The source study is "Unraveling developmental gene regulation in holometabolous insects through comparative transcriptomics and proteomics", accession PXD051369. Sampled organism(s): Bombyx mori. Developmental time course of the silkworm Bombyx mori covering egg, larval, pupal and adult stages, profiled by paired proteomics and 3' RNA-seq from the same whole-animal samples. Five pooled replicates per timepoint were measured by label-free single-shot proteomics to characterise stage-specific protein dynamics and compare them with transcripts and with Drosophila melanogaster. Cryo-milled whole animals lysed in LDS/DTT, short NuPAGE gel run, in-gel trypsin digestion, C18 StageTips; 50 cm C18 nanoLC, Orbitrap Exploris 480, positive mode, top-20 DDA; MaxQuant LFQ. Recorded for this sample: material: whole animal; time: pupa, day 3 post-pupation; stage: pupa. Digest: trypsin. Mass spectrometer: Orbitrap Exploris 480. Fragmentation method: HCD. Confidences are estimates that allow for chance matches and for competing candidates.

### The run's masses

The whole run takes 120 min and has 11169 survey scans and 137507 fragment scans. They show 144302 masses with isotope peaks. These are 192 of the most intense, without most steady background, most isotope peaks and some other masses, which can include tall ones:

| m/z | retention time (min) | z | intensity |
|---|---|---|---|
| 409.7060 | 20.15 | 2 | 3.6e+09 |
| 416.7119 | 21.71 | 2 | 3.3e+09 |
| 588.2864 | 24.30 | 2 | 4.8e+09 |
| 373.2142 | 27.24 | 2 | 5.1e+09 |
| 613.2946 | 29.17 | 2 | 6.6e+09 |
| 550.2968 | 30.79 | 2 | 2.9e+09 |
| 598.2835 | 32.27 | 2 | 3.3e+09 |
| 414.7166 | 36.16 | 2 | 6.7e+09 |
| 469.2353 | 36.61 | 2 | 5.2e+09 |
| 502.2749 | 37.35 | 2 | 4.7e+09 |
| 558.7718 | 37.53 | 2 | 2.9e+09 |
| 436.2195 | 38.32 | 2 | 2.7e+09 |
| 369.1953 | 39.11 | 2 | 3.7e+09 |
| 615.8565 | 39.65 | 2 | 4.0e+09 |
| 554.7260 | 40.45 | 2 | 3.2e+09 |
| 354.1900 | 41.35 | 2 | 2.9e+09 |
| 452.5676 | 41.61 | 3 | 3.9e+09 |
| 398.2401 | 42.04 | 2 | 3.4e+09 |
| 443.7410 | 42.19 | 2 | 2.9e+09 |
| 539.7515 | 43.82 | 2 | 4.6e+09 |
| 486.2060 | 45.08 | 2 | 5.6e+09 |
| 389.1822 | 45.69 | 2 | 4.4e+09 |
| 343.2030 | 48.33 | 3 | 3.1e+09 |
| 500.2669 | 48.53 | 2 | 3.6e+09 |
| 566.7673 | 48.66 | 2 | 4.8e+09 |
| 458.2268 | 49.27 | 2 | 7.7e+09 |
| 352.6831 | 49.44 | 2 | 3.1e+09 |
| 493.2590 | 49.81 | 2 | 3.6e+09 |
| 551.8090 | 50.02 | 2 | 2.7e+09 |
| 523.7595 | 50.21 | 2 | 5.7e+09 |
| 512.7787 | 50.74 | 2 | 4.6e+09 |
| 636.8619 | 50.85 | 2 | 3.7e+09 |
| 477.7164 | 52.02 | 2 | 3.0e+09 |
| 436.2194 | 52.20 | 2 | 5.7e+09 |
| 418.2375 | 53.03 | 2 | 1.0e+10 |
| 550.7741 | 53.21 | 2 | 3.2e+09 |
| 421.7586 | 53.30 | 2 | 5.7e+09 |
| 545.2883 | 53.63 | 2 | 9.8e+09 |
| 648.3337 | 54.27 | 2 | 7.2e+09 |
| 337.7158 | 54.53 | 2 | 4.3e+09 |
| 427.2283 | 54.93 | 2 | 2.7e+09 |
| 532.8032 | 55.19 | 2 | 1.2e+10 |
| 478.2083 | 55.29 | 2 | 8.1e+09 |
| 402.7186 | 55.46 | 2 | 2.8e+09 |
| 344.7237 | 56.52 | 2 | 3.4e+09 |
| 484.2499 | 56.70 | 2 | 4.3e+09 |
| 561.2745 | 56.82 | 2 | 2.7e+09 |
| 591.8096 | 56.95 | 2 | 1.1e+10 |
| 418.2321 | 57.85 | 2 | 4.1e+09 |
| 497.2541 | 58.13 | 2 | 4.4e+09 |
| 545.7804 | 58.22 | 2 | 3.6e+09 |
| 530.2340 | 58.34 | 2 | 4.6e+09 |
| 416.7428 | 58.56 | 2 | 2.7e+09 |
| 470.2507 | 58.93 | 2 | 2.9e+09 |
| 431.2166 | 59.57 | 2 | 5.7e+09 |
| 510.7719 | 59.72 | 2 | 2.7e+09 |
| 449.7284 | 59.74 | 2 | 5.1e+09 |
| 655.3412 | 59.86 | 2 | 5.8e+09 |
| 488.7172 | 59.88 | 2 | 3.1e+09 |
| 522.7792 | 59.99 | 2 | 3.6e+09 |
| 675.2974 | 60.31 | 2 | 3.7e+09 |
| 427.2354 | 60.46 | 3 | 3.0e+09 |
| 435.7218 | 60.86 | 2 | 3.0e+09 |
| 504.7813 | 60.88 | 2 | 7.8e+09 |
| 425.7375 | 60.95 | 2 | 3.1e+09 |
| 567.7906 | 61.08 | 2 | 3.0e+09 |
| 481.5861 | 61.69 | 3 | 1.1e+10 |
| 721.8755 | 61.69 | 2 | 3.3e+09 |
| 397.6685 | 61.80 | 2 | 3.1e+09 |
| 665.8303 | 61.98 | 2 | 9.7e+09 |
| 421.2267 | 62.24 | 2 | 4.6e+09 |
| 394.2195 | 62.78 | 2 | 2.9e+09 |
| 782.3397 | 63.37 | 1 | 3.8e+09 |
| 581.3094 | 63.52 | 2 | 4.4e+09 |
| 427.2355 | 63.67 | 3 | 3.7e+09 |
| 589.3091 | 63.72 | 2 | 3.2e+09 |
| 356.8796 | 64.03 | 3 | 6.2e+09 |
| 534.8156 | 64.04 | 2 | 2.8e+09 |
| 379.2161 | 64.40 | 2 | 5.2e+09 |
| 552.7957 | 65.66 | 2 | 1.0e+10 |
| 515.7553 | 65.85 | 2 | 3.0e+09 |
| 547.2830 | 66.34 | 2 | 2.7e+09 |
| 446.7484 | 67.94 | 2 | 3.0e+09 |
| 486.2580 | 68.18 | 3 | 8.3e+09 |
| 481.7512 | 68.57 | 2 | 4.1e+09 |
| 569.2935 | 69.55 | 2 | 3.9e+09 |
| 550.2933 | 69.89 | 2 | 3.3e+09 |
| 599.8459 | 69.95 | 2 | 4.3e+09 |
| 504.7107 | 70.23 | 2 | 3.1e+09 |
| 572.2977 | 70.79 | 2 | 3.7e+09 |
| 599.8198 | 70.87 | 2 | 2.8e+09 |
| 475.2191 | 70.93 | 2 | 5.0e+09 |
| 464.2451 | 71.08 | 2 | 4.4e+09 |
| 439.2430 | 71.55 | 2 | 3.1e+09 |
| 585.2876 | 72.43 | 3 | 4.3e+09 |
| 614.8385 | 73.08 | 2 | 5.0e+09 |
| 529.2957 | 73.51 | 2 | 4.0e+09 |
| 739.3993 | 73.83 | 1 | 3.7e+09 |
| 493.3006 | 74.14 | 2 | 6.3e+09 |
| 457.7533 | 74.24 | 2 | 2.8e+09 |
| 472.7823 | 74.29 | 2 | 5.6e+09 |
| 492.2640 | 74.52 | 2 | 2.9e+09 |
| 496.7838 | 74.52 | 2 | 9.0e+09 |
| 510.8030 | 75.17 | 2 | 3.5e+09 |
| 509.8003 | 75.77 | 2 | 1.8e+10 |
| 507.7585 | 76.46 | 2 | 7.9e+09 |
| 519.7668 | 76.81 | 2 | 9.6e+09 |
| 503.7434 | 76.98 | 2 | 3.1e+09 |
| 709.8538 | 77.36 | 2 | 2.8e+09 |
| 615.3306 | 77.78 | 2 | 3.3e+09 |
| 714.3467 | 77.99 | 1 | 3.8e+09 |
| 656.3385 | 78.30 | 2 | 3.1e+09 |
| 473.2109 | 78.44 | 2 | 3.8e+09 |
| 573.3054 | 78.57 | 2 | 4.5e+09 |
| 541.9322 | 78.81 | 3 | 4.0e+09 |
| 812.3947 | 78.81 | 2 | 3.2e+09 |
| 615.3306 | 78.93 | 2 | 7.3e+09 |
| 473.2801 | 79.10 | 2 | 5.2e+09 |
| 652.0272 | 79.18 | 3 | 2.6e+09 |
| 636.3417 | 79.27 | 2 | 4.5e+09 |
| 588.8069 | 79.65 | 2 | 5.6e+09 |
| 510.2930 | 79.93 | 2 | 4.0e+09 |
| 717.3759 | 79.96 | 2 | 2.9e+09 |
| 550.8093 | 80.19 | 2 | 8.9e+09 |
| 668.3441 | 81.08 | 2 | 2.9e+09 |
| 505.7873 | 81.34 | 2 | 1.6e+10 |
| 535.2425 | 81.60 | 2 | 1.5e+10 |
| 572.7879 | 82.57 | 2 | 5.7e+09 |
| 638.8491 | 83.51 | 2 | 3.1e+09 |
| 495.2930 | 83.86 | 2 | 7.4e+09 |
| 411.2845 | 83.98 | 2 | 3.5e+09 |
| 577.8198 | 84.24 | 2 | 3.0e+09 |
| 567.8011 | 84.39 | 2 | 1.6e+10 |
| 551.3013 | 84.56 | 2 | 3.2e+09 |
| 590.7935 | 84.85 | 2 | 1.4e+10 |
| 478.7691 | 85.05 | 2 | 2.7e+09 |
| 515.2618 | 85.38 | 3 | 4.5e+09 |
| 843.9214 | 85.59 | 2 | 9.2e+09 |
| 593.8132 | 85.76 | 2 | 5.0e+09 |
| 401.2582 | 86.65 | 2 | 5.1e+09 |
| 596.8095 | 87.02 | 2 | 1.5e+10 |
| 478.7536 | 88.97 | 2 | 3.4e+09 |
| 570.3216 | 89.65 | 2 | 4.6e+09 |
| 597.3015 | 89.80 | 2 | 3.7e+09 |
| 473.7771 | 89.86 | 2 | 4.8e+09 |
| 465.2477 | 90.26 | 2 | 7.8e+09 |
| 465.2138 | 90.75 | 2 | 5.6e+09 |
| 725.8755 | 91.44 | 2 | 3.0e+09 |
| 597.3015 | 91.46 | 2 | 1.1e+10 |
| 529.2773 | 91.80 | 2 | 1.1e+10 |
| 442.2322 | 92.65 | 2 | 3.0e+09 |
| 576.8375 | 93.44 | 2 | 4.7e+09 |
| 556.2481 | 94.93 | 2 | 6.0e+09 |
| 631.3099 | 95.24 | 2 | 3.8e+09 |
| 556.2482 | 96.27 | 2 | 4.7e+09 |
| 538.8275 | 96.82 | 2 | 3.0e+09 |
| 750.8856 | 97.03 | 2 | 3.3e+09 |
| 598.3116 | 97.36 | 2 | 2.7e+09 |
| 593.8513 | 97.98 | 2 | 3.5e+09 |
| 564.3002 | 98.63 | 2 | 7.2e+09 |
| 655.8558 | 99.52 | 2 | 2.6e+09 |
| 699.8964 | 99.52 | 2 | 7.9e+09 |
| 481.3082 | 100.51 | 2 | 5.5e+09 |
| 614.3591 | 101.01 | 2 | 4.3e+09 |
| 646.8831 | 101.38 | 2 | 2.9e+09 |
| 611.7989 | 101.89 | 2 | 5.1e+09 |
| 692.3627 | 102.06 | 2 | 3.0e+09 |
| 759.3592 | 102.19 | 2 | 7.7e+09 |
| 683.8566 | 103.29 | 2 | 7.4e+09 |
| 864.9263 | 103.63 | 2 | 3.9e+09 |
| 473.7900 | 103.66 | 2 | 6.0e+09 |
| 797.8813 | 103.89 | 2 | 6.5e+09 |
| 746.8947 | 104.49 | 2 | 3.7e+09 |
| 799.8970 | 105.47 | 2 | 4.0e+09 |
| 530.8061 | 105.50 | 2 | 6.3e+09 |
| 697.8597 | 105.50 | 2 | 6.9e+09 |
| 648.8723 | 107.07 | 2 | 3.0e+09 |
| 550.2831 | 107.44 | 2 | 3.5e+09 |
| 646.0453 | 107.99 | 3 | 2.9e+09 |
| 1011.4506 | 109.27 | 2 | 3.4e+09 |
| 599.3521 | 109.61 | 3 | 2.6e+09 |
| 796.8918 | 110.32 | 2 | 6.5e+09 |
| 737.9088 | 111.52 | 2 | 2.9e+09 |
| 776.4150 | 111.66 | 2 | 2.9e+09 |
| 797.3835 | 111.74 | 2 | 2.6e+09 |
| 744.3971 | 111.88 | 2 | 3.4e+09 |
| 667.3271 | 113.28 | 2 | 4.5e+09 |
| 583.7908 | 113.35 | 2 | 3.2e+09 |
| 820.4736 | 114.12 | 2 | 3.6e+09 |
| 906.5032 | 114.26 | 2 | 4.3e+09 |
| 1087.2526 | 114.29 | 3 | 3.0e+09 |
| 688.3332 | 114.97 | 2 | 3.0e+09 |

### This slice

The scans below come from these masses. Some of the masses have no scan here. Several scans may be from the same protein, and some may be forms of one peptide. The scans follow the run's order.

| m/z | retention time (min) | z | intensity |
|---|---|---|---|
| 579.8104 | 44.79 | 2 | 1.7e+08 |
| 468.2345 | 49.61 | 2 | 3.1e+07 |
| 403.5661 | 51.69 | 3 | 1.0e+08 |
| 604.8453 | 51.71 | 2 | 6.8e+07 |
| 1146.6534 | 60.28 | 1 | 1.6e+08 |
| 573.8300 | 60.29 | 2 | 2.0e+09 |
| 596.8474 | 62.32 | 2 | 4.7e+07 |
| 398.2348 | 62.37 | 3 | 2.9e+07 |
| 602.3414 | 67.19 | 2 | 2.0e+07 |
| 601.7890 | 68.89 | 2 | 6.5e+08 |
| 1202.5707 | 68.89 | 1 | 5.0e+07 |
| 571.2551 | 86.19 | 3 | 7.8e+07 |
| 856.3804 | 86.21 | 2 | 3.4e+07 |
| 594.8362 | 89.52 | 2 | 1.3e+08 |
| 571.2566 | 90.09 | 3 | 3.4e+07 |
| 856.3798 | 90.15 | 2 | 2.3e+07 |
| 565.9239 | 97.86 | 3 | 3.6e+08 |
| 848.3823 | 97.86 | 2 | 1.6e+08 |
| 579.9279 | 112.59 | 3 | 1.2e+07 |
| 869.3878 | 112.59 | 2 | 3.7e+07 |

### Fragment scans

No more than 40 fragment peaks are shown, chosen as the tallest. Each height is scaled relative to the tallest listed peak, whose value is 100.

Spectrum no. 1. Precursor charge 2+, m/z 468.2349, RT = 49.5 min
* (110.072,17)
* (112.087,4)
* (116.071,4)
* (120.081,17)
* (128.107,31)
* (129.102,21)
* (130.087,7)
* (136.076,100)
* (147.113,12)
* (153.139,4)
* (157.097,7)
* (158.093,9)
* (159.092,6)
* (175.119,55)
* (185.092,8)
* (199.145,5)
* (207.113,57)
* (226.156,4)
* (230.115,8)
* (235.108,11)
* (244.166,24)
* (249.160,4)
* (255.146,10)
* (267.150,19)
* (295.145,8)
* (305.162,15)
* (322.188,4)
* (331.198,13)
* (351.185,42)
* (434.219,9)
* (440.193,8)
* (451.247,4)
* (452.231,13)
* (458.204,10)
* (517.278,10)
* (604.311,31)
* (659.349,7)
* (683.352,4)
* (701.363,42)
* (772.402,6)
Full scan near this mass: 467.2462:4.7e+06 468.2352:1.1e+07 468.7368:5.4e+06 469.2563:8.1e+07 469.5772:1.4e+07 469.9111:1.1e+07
Fragment matches:
147.11: y1
244.17: y2
331.20: y3
517.28: y4
604.31: y5
701.36: y6
351.19: y6++
772.40: y7
235.11: b2
129.10: y1-H2O
130.09: y1-NH3
226.16: y2-H2O
683.35: y6-H2O
207.11: a2
157.10: internal PS-CO
185.09: internal PS
458.20: internal PSWS
136.08: imm Y
159.09: imm W
Shortlist:
#1 YAPSWSPK (99%)
Protein: GH18 domain-containing protein (100141460, A0A8R2LVZ8)

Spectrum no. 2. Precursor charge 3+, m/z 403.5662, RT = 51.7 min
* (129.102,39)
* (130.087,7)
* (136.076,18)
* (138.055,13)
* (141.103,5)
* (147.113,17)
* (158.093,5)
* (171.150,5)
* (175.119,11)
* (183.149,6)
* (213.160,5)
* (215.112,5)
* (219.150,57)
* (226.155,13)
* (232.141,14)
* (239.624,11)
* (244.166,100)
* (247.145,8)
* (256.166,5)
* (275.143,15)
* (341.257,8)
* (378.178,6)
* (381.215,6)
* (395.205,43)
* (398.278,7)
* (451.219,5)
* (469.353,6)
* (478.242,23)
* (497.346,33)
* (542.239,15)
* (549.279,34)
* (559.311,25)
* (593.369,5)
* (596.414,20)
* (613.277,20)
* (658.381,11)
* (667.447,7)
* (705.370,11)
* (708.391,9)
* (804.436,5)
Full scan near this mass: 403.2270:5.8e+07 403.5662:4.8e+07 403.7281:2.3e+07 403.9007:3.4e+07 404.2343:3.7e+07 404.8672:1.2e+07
Fragment matches:
175.12: y1
232.14: y2
395.21: y3
542.24: y4
613.28: y5
341.26: b3
497.35: b5
596.41: b6
667.45: b7
158.09: y1-NH3
215.11: y2-NH3
378.18: y3-NH3
478.24: y4-CH4SO
549.28: y5-CH4SO
705.37: y7-CH4SO
804.44: y8-CH4SO
469.35: a5
256.17: internal VVG
136.08: imm Y
Shortlist:
#1 KLVVGVAM(+15.99)YGR (99%)
Protein: GH18 domain-containing protein (100141460, A0A8R2LVZ8)

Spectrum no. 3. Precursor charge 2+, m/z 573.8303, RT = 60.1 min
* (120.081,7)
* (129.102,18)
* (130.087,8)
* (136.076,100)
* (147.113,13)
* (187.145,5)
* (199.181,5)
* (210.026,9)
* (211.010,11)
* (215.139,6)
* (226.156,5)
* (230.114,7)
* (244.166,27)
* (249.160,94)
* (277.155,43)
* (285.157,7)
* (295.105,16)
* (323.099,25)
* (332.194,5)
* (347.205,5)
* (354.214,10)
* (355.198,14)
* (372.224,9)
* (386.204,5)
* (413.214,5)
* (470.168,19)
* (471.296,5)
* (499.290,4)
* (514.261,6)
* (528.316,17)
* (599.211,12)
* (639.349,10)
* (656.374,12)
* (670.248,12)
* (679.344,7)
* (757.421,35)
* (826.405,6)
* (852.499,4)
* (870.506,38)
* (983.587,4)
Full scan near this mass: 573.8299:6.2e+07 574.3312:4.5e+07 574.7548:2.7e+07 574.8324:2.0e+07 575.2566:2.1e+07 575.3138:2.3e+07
Fragment matches:
147.11: y1
244.17: y2
372.22: y3
471.30: y4
528.32: y5
656.37: y6
757.42: y7
870.51: y8
983.59: y9
277.16: b2
129.10: y1-H2O
130.09: y1-NH3
226.16: y2-H2O
354.21: y3-H2O
355.20: y3-NH3
639.35: y6-NH3
852.50: y8-H2O
249.16: a2
187.15: internal LT-CO
215.14: internal LT
230.11: internal TQ
285.16: internal QGV
386.20: internal TQGV
413.21: internal QGVQ
136.08: imm Y
Shortlist:
#1 YLLTQGVQPK (99%)
Protein: GH18 domain-containing protein (100141460, A0A8R2LVZ8)

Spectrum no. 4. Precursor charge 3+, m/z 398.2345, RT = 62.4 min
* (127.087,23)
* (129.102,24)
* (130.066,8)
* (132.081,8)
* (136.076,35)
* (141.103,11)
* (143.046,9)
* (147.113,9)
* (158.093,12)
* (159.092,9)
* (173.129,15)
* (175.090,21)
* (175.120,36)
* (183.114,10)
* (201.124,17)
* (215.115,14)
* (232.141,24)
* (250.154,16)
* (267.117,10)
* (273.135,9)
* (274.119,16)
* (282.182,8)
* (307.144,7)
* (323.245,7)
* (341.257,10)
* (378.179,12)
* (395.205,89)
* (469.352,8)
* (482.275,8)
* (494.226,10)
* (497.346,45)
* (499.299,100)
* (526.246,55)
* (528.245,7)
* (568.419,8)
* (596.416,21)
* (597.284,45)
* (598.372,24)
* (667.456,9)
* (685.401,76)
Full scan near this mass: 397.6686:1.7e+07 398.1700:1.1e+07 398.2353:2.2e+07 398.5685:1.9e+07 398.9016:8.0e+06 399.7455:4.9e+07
Compared with scan 2, this peptide measures about 16.00 Da lighter. The peaks in common include scan 2's b3, b5, b6, b7, y1, y2 and y3. Shifted by that mass: that scan's y4 to 526.25, y5 to 597.28.
Fragment matches:
175.12: y1
232.14: y2
395.21: y3
526.25: y4
597.28: y5
341.26: b3
497.35: b5
596.42: b6
667.46: b7
158.09: y1-NH3
215.12: y2-NH3
378.18: y3-NH3
323.25: b3-H2O
469.35: a5
568.42: a6
136.08: imm Y
Shortlist:
#1 KLVVGVAMYGR (99%)
Protein: GH18 domain-containing protein (100141460, A0A8R2LVZ8)

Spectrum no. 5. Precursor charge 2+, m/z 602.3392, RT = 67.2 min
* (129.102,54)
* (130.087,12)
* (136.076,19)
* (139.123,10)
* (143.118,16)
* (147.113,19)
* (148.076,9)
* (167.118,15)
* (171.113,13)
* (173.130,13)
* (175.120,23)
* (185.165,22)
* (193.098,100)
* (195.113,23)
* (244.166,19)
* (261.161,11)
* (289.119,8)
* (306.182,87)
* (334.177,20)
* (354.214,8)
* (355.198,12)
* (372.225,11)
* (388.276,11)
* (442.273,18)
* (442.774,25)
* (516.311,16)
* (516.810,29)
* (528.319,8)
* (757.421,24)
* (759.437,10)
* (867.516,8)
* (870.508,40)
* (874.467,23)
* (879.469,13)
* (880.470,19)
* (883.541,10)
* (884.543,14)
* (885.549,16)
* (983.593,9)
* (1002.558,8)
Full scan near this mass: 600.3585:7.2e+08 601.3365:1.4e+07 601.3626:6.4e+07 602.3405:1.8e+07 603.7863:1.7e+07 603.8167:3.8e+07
Relative to scan 3, the neutral mass is about 57.02 Da heavier. The peaks in common include scan 3's y1, y2, y3, y5, y7, y8 and y9. Moved by the same mass: that scan's b2 to 334.18.
Fragment matches:
147.11: y1
244.17: y2
372.23: y3
528.32: y5
757.42: y7
870.51: y8
983.59: y9
334.18: b2
129.10: y1-H2O
130.09: y1-NH3
354.21: y3-H2O
355.20: y3-NH3
193.10: a1
306.18: a2
136.08: imm Y
Shortlist:
#1 (+57.02)-YLLTQGVQPK (85%)
#2 none of these (15%)
Protein: GH18 domain-containing protein (100141460, A0A8R2LVZ8)

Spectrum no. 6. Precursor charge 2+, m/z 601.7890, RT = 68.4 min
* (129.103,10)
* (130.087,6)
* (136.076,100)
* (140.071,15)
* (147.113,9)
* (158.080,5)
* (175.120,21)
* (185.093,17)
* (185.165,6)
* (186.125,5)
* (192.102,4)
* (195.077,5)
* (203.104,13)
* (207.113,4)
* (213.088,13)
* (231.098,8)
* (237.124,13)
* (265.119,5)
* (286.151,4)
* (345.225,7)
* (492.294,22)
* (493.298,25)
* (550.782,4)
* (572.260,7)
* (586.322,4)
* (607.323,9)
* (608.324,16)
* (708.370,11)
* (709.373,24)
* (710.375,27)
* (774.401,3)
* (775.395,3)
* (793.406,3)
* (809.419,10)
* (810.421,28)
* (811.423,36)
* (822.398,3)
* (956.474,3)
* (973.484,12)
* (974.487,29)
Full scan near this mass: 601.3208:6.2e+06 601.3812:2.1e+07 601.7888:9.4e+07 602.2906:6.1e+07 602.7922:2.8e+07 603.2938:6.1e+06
Fragment matches:
175.12: y1
345.23: y3
492.29: y4
607.32: y5
708.37: y6
809.42: y7
231.10: b2
213.09: b2-H2O
203.10: a2
136.08: imm Y
Shortlist:
#1 ETYTTDFGIR (99%)
Protein: GH18 domain-containing protein (100141460, A0A8R2LVZ8)

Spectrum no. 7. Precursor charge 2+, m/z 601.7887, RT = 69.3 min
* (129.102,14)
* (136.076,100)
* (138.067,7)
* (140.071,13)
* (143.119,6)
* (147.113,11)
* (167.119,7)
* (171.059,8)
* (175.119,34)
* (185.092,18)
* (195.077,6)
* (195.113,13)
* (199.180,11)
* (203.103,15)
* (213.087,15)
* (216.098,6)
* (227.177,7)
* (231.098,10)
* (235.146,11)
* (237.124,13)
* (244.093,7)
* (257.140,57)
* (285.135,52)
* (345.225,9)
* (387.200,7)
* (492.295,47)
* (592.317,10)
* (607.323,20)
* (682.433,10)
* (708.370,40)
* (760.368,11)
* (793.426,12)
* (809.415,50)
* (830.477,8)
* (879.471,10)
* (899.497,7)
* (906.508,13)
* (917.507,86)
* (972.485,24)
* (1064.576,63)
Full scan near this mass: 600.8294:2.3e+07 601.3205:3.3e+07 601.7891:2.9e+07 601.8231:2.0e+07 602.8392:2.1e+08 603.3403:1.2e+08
Same precursor as scan 6. Shared peaks include that scan's b2, y1, y3, y4, y5, y6 and y7.
Fragment matches:
175.12: y1
345.23: y3
492.30: y4
607.32: y5
708.37: y6
809.42: y7
972.49: y8
231.10: b2
213.09: b2-H2O
203.10: a2
136.08: imm Y
Shortlist:
#1 ETYTTDFGIR (99%)
Protein: GH18 domain-containing protein (100141460, A0A8R2LVZ8)

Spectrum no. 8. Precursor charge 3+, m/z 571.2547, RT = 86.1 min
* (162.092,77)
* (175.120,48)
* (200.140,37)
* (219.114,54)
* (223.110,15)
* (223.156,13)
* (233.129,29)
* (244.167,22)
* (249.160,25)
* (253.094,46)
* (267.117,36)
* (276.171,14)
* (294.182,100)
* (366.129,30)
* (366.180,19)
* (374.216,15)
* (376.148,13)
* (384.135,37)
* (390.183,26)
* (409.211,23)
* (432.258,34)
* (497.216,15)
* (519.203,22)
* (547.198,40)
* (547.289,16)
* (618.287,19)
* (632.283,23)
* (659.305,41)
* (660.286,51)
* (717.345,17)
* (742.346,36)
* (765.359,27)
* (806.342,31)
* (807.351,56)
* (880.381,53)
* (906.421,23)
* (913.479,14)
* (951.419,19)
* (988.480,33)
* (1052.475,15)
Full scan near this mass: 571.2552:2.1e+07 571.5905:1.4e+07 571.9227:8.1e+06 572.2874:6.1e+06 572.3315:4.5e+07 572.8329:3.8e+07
Fragment matches:
294.18: y2
409.21: y3
659.31: y5
806.34: y6
1052.48: y8
547.20: b4
660.29: b5
807.35: b6
906.42: b7
276.17: y2-H2O
742.35: y6-CH4SO
988.48: y8-CH4SO
267.12: a2
519.20: a4
366.13: internal SYD
366.18: internal DHI
384.14: internal MDH
497.22: internal MDHI
Shortlist:
#1 YMDHIFVM(+15.99)SYDFK (99%)
Protein: GH18 domain-containing protein (100141460, A0A8R2LVZ8)

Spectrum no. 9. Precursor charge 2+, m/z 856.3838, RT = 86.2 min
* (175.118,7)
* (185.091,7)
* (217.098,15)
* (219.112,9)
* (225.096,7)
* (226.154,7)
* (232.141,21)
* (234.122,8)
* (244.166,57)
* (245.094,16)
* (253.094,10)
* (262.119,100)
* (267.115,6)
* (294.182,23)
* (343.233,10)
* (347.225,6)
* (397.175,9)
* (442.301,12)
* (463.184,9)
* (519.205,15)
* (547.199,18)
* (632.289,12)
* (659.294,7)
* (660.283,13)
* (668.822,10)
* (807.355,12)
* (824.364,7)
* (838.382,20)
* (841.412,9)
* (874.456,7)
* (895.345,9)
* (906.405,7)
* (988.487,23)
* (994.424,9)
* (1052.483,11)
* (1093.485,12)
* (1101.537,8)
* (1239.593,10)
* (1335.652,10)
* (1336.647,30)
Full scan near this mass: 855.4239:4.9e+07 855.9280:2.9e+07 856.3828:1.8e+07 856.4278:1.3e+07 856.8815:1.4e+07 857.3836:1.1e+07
Same neutral mass as scan 8, at another charge and at about the same time. The peaks in common include that scan's b4, b5, b6, b7, y2, y5 and y8.
Fragment matches:
294.18: y2
659.29: y5
1052.48: y8
547.20: b4
660.28: b5
807.36: b6
906.41: b7
841.41: y7-CH4SO
988.49: y8-CH4SO
267.12: a2
519.21: a4
632.29: a5
Shortlist:
#1 YMDHIFVM(+15.99)SYDFK (99%)
Protein: GH18 domain-containing protein (100141460, A0A8R2LVZ8)

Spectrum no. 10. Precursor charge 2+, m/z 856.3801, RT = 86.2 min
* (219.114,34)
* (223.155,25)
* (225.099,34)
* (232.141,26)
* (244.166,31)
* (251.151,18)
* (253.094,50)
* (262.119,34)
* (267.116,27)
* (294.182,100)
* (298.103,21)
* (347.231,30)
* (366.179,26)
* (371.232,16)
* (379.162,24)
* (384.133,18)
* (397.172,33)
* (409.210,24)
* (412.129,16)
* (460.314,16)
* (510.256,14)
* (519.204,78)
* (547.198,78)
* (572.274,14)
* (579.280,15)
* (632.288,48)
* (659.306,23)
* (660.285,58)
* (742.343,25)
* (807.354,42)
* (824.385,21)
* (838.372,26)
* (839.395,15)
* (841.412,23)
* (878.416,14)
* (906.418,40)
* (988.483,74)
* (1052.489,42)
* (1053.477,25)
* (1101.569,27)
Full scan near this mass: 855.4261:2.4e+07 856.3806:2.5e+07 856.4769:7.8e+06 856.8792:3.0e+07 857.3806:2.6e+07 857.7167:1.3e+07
The same neutral mass as scan 8, in a different charge state and at about the same time. Shared peaks include scan 8's b4, b5, b6, b7, y2, y3, y5 and y8.
Fragment matches:
294.18: y2
409.21: y3
572.27: y4
659.31: y5
1052.49: y8
547.20: b4
660.29: b5
807.35: b6
906.42: b7
742.34: y6-CH4SO
841.41: y7-CH4SO
988.48: y8-CH4SO
1101.57: y9-CH4SO
267.12: a2
519.20: a4
632.29: a5
824.39: p-CH4SO++
366.18: internal DHI
384.13: internal MDH
Shortlist:
#1 YMDHIFVM(+15.99)SYDFK (99%)
Protein: GH18 domain-containing protein (100141460, A0A8R2LVZ8)

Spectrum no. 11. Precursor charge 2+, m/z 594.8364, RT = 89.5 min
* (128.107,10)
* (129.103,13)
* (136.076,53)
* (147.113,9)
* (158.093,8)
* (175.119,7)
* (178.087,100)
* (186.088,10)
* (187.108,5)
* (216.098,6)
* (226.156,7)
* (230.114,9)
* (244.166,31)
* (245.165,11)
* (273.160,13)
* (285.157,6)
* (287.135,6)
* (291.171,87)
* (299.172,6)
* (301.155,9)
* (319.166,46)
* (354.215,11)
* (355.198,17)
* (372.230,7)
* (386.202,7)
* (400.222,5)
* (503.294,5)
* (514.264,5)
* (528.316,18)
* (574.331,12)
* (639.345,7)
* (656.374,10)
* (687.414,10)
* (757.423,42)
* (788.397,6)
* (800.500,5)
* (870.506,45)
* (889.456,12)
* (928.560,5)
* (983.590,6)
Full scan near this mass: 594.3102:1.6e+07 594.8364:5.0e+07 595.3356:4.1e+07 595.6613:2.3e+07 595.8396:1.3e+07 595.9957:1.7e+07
Against scan 5, this peptide measures about 15.01 Da lighter. Shared peaks include scan 5's y1, y2, y5, y7, y8 and y9. Shifted by that mass: that scan's b2 to 319.17.
Fragment matches:
147.11: y1
244.17: y2
528.32: y5
656.37: y6
757.42: y7
870.51: y8
983.59: y9
319.17: b2
129.10: y1-H2O
226.16: y2-H2O
354.22: y3-H2O
355.20: y3-NH3
639.35: y6-NH3
301.16: b2-H2O
178.09: a1
291.17: a2
158.09: internal QG-CO
186.09: internal QG
230.11: internal TQ
285.16: internal QGV
287.14: internal TQG
386.20: internal TQGV
400.22: internal LTQG
136.08: imm Y
Shortlist:
#1 (+42.01)-YLLTQGVQPK (80%)
#2 none of these (20%)
Protein: GH18 domain-containing protein (100141460, A0A8R2LVZ8), if the peptide is right

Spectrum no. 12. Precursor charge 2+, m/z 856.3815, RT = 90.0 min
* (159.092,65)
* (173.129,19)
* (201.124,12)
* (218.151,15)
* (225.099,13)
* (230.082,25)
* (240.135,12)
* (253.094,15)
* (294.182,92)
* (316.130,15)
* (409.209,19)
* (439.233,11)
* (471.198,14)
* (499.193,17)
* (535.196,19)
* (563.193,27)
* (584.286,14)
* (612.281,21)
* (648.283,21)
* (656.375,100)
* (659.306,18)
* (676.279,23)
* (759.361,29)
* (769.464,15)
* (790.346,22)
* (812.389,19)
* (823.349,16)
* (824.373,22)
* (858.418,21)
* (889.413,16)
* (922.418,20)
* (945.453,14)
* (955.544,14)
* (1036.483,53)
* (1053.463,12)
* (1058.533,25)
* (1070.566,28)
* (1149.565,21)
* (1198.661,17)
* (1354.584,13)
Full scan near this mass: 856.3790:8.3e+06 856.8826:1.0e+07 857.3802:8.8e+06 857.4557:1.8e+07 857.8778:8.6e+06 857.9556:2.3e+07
The same precursor as scan 10, but 4 min later. A modification may sit on another residue here, which would move the fragments between the two sites. Shared peaks include scan 10's y2, y3 and y5.
Fragment matches:
294.18: y2
409.21: y3
659.31: y5
790.35: y6
889.41: y7
1036.48: y8
1149.57: y9
563.19: b4
676.28: b5
823.35: b6
922.42: b7
1053.46: b8
499.19: b4-CH4SO
612.28: b5-CH4SO
858.42: b7-CH4SO
1354.58: b11-CH4SO
535.20: a4
648.28: a5
Shortlist:
#1 YM(+15.99)DHIFVMSYDFK (99%)
Protein: GH18 domain-containing protein (100141460, A0A8R2LVZ8)

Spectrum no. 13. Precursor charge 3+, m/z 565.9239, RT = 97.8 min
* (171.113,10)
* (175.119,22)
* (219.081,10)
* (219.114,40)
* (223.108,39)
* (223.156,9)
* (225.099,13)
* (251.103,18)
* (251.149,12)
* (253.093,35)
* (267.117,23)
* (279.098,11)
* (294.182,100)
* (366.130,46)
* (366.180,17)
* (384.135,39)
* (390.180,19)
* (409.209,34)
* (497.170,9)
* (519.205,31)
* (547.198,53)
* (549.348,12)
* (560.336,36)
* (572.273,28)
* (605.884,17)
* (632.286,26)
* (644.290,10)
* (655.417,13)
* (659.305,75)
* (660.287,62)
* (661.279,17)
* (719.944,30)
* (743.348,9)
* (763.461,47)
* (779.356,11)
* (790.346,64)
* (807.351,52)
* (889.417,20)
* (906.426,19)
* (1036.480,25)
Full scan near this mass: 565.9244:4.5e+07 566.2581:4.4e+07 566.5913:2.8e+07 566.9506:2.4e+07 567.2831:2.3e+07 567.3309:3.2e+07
Relative to scan 8, the neutral mass is about 15.99 Da lighter. The peaks in common include scan 8's b4, b5, b6, b7, y2, y3 and y5. Shifted by that mass: scan 8's y6 to 790.35, y8 to 1036.48.
Fragment matches:
294.18: y2
409.21: y3
572.27: y4
659.31: y5
790.35: y6
889.42: y7
1036.48: y8
547.20: b4
660.29: b5
807.35: b6
906.43: b7
267.12: a2
519.21: a4
632.29: a5
779.36: a6
219.08: internal MS
223.11: internal SY-CO
223.16: internal HI-CO
225.10: internal DH-CO
251.10: internal SY
251.15: internal HI
253.09: internal DH
279.10: internal YD
366.13: internal SYD
366.18: internal DHI
384.14: internal MDH
497.17: internal MSYD
Shortlist:
#1 YMDHIFVMSYDFK (99%)
Protein: GH18 domain-containing protein (100141460, A0A8R2LVZ8)

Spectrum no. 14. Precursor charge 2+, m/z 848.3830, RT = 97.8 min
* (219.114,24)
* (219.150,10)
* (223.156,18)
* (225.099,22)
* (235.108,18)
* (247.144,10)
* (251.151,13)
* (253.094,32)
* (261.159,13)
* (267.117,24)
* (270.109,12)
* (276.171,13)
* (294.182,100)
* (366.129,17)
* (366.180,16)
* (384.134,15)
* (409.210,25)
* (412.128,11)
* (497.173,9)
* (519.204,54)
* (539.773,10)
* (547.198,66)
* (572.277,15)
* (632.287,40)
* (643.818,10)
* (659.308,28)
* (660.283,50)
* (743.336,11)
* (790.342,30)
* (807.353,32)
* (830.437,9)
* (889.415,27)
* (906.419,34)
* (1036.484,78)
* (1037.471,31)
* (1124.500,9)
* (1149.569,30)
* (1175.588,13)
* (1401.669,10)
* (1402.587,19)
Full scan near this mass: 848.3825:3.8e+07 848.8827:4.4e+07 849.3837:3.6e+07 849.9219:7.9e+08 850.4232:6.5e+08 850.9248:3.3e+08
The same neutral mass as scan 13, in a different charge state and at about the same time. Recurring here: scan 13's b7, y2, y3, y4, y5, y6, y7 and y8.
Fragment matches:
294.18: y2
409.21: y3
572.28: y4
659.31: y5
790.34: y6
889.42: y7
1036.48: y8
1149.57: y9
643.82: y10++
547.20: b4
660.28: b5
807.35: b6
906.42: b7
1037.47: b8
1124.50: b9
1402.59: b11
276.17: y2-H2O
267.12: a2
519.20: a4
632.29: a5
219.15: internal FV-CO
223.16: internal HI-CO
225.10: internal DH-CO
247.14: internal FV
251.15: internal HI
253.09: internal DH
261.16: internal IF
366.13: internal SYD
366.18: internal DHI
384.13: internal MDH
497.17: internal MSYD
Shortlist:
#1 YMDHIFVMSYDFK (99%)
Protein: GH18 domain-containing protein (100141460, A0A8R2LVZ8)

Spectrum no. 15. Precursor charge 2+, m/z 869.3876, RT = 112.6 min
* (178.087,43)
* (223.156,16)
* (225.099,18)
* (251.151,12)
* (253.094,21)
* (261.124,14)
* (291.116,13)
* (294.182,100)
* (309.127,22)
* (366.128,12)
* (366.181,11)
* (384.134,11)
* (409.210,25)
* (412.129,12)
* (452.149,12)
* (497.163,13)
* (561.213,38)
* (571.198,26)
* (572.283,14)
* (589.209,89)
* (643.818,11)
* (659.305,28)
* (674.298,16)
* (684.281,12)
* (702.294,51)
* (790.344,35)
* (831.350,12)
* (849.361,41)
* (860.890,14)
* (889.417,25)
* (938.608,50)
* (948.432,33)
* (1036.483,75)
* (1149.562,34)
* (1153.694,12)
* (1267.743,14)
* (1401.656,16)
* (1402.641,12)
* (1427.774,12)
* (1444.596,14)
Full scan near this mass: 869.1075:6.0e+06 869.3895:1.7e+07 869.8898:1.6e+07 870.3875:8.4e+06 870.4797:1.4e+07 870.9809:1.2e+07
Against scan 12, the neutral mass is about 26.01 Da heavier. Recurring here: scan 12's y2, y3, y5, y6, y7, y8 and y9. Shifted by that mass: that scan's b4 to 589.21, b5 to 702.29, b6 to 849.36, b7 to 948.43.
Fragment matches:
294.18: y2
409.21: y3
659.31: y5
790.34: y6
889.42: y7
1036.48: y8
1149.56: y9
643.82: y10++
1401.66: y11
452.15: b3
589.21: b4
702.29: b5
849.36: b6
948.43: b7
1444.60: b11
571.20: b4-H2O
684.28: b5-H2O
831.35: b6-H2O
309.13: a2
561.21: a4
674.30: a5
223.16: internal HI-CO
225.10: internal DH-CO
251.15: internal HI
253.09: internal DH
366.13: internal SYD
366.18: internal DHI
Shortlist:
#1 (+26.02)-YM(+15.99)DHIFVMSYDFK (85%)
#2 none of these (15%)
Protein: GH18 domain-containing protein (100141460, A0A8R2LVZ8)

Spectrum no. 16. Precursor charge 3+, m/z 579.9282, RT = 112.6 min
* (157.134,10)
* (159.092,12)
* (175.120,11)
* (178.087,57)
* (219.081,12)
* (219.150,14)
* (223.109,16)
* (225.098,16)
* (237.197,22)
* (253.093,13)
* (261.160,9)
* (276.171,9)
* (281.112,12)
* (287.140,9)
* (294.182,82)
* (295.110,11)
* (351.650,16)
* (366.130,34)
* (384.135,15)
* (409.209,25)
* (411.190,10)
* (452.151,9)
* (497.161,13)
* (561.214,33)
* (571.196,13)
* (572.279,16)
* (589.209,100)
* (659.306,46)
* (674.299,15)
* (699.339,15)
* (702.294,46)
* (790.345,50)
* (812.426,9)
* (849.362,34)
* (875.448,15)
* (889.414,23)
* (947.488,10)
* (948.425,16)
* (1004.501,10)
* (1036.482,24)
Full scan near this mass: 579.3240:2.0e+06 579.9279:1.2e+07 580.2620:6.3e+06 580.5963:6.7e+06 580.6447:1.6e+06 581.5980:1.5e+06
The same neutral mass as scan 15, at another charge and at about the same time. Recurring here: that scan's b6, b7, y2, y3, y5, y6, y7 and y8.
Fragment matches:
294.18: y2
409.21: y3
572.28: y4
659.31: y5
790.35: y6
889.41: y7
1036.48: y8
452.15: b3
589.21: b4
295.11: b4++
702.29: b5
351.65: b5++
849.36: b6
948.43: b7
276.17: y2-H2O
571.20: b4-H2O
561.21: a4
674.30: a5
219.08: internal MS
225.10: internal DH-CO
253.09: internal DH
261.16: internal IF
366.13: internal SYD
Shortlist:
#1 (+26.02)-YM(+15.99)DHIFVMSYDFK (85%)
#2 none of these (15%)
Protein: GH18 domain-containing protein (100141460, A0A8R2LVZ8)

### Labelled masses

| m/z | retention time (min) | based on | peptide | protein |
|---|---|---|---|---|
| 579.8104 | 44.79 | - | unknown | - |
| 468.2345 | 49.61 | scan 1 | YAPSWSPK | GH18 domain-containing protein (A0A8R2LVZ8) |
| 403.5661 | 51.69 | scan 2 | KLVVGVAM(+15.99)YGR | GH18 domain-containing protein (A0A8R2LVZ8) |
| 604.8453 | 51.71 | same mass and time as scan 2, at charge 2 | KLVVGVAM(+15.99)YGR | GH18 domain-containing protein (A0A8R2LVZ8) |
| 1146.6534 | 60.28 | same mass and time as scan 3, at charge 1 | YLLTQGVQPK | GH18 domain-containing protein (A0A8R2LVZ8) |
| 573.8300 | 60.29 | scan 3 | YLLTQGVQPK | GH18 domain-containing protein (A0A8R2LVZ8) |
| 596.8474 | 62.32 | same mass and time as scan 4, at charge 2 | KLVVGVAMYGR | GH18 domain-containing protein (A0A8R2LVZ8) |
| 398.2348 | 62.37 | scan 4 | KLVVGVAMYGR | GH18 domain-containing protein (A0A8R2LVZ8) |
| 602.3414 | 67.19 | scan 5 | (+57.02)-YLLTQGVQPK | GH18 domain-containing protein (A0A8R2LVZ8) |
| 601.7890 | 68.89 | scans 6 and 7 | ETYTTDFGIR | GH18 domain-containing protein (A0A8R2LVZ8) |
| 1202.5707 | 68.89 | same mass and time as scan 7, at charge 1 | ETYTTDFGIR | GH18 domain-containing protein (A0A8R2LVZ8) |
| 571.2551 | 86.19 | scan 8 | YMDHIFVM(+15.99)SYDFK | GH18 domain-containing protein (A0A8R2LVZ8) |
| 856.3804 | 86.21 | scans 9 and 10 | YMDHIFVM(+15.99)SYDFK | GH18 domain-containing protein (A0A8R2LVZ8) |
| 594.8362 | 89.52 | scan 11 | (+42.01)-YLLTQGVQPK (uncertain) | GH18 domain-containing protein (A0A8R2LVZ8), if the peptide is right |
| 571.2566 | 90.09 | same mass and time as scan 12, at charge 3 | YM(+15.99)DHIFVMSYDFK | GH18 domain-containing protein (A0A8R2LVZ8) |
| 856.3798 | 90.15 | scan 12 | YM(+15.99)DHIFVMSYDFK | GH18 domain-containing protein (A0A8R2LVZ8) |
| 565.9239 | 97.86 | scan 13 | YMDHIFVMSYDFK | GH18 domain-containing protein (A0A8R2LVZ8) |
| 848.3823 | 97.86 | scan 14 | YMDHIFVMSYDFK | GH18 domain-containing protein (A0A8R2LVZ8) |
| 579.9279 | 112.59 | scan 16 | (+26.02)-YM(+15.99)DHIFVMSYDFK | GH18 domain-containing protein (A0A8R2LVZ8) |
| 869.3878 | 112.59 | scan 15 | (+26.02)-YM(+15.99)DHIFVMSYDFK | GH18 domain-containing protein (A0A8R2LVZ8) |

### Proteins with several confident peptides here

- Scans 1, 2, 3, 4, 5, 6, 7, 8, 9, 10, 12, 13, 14, 15 and 16: 5 peptides of GH18 domain-containing protein (100141460, A0A8R2LVZ8). These scans cover residues 414-426 and 441-479 of its 593 residues. Scan 11 may belong here too.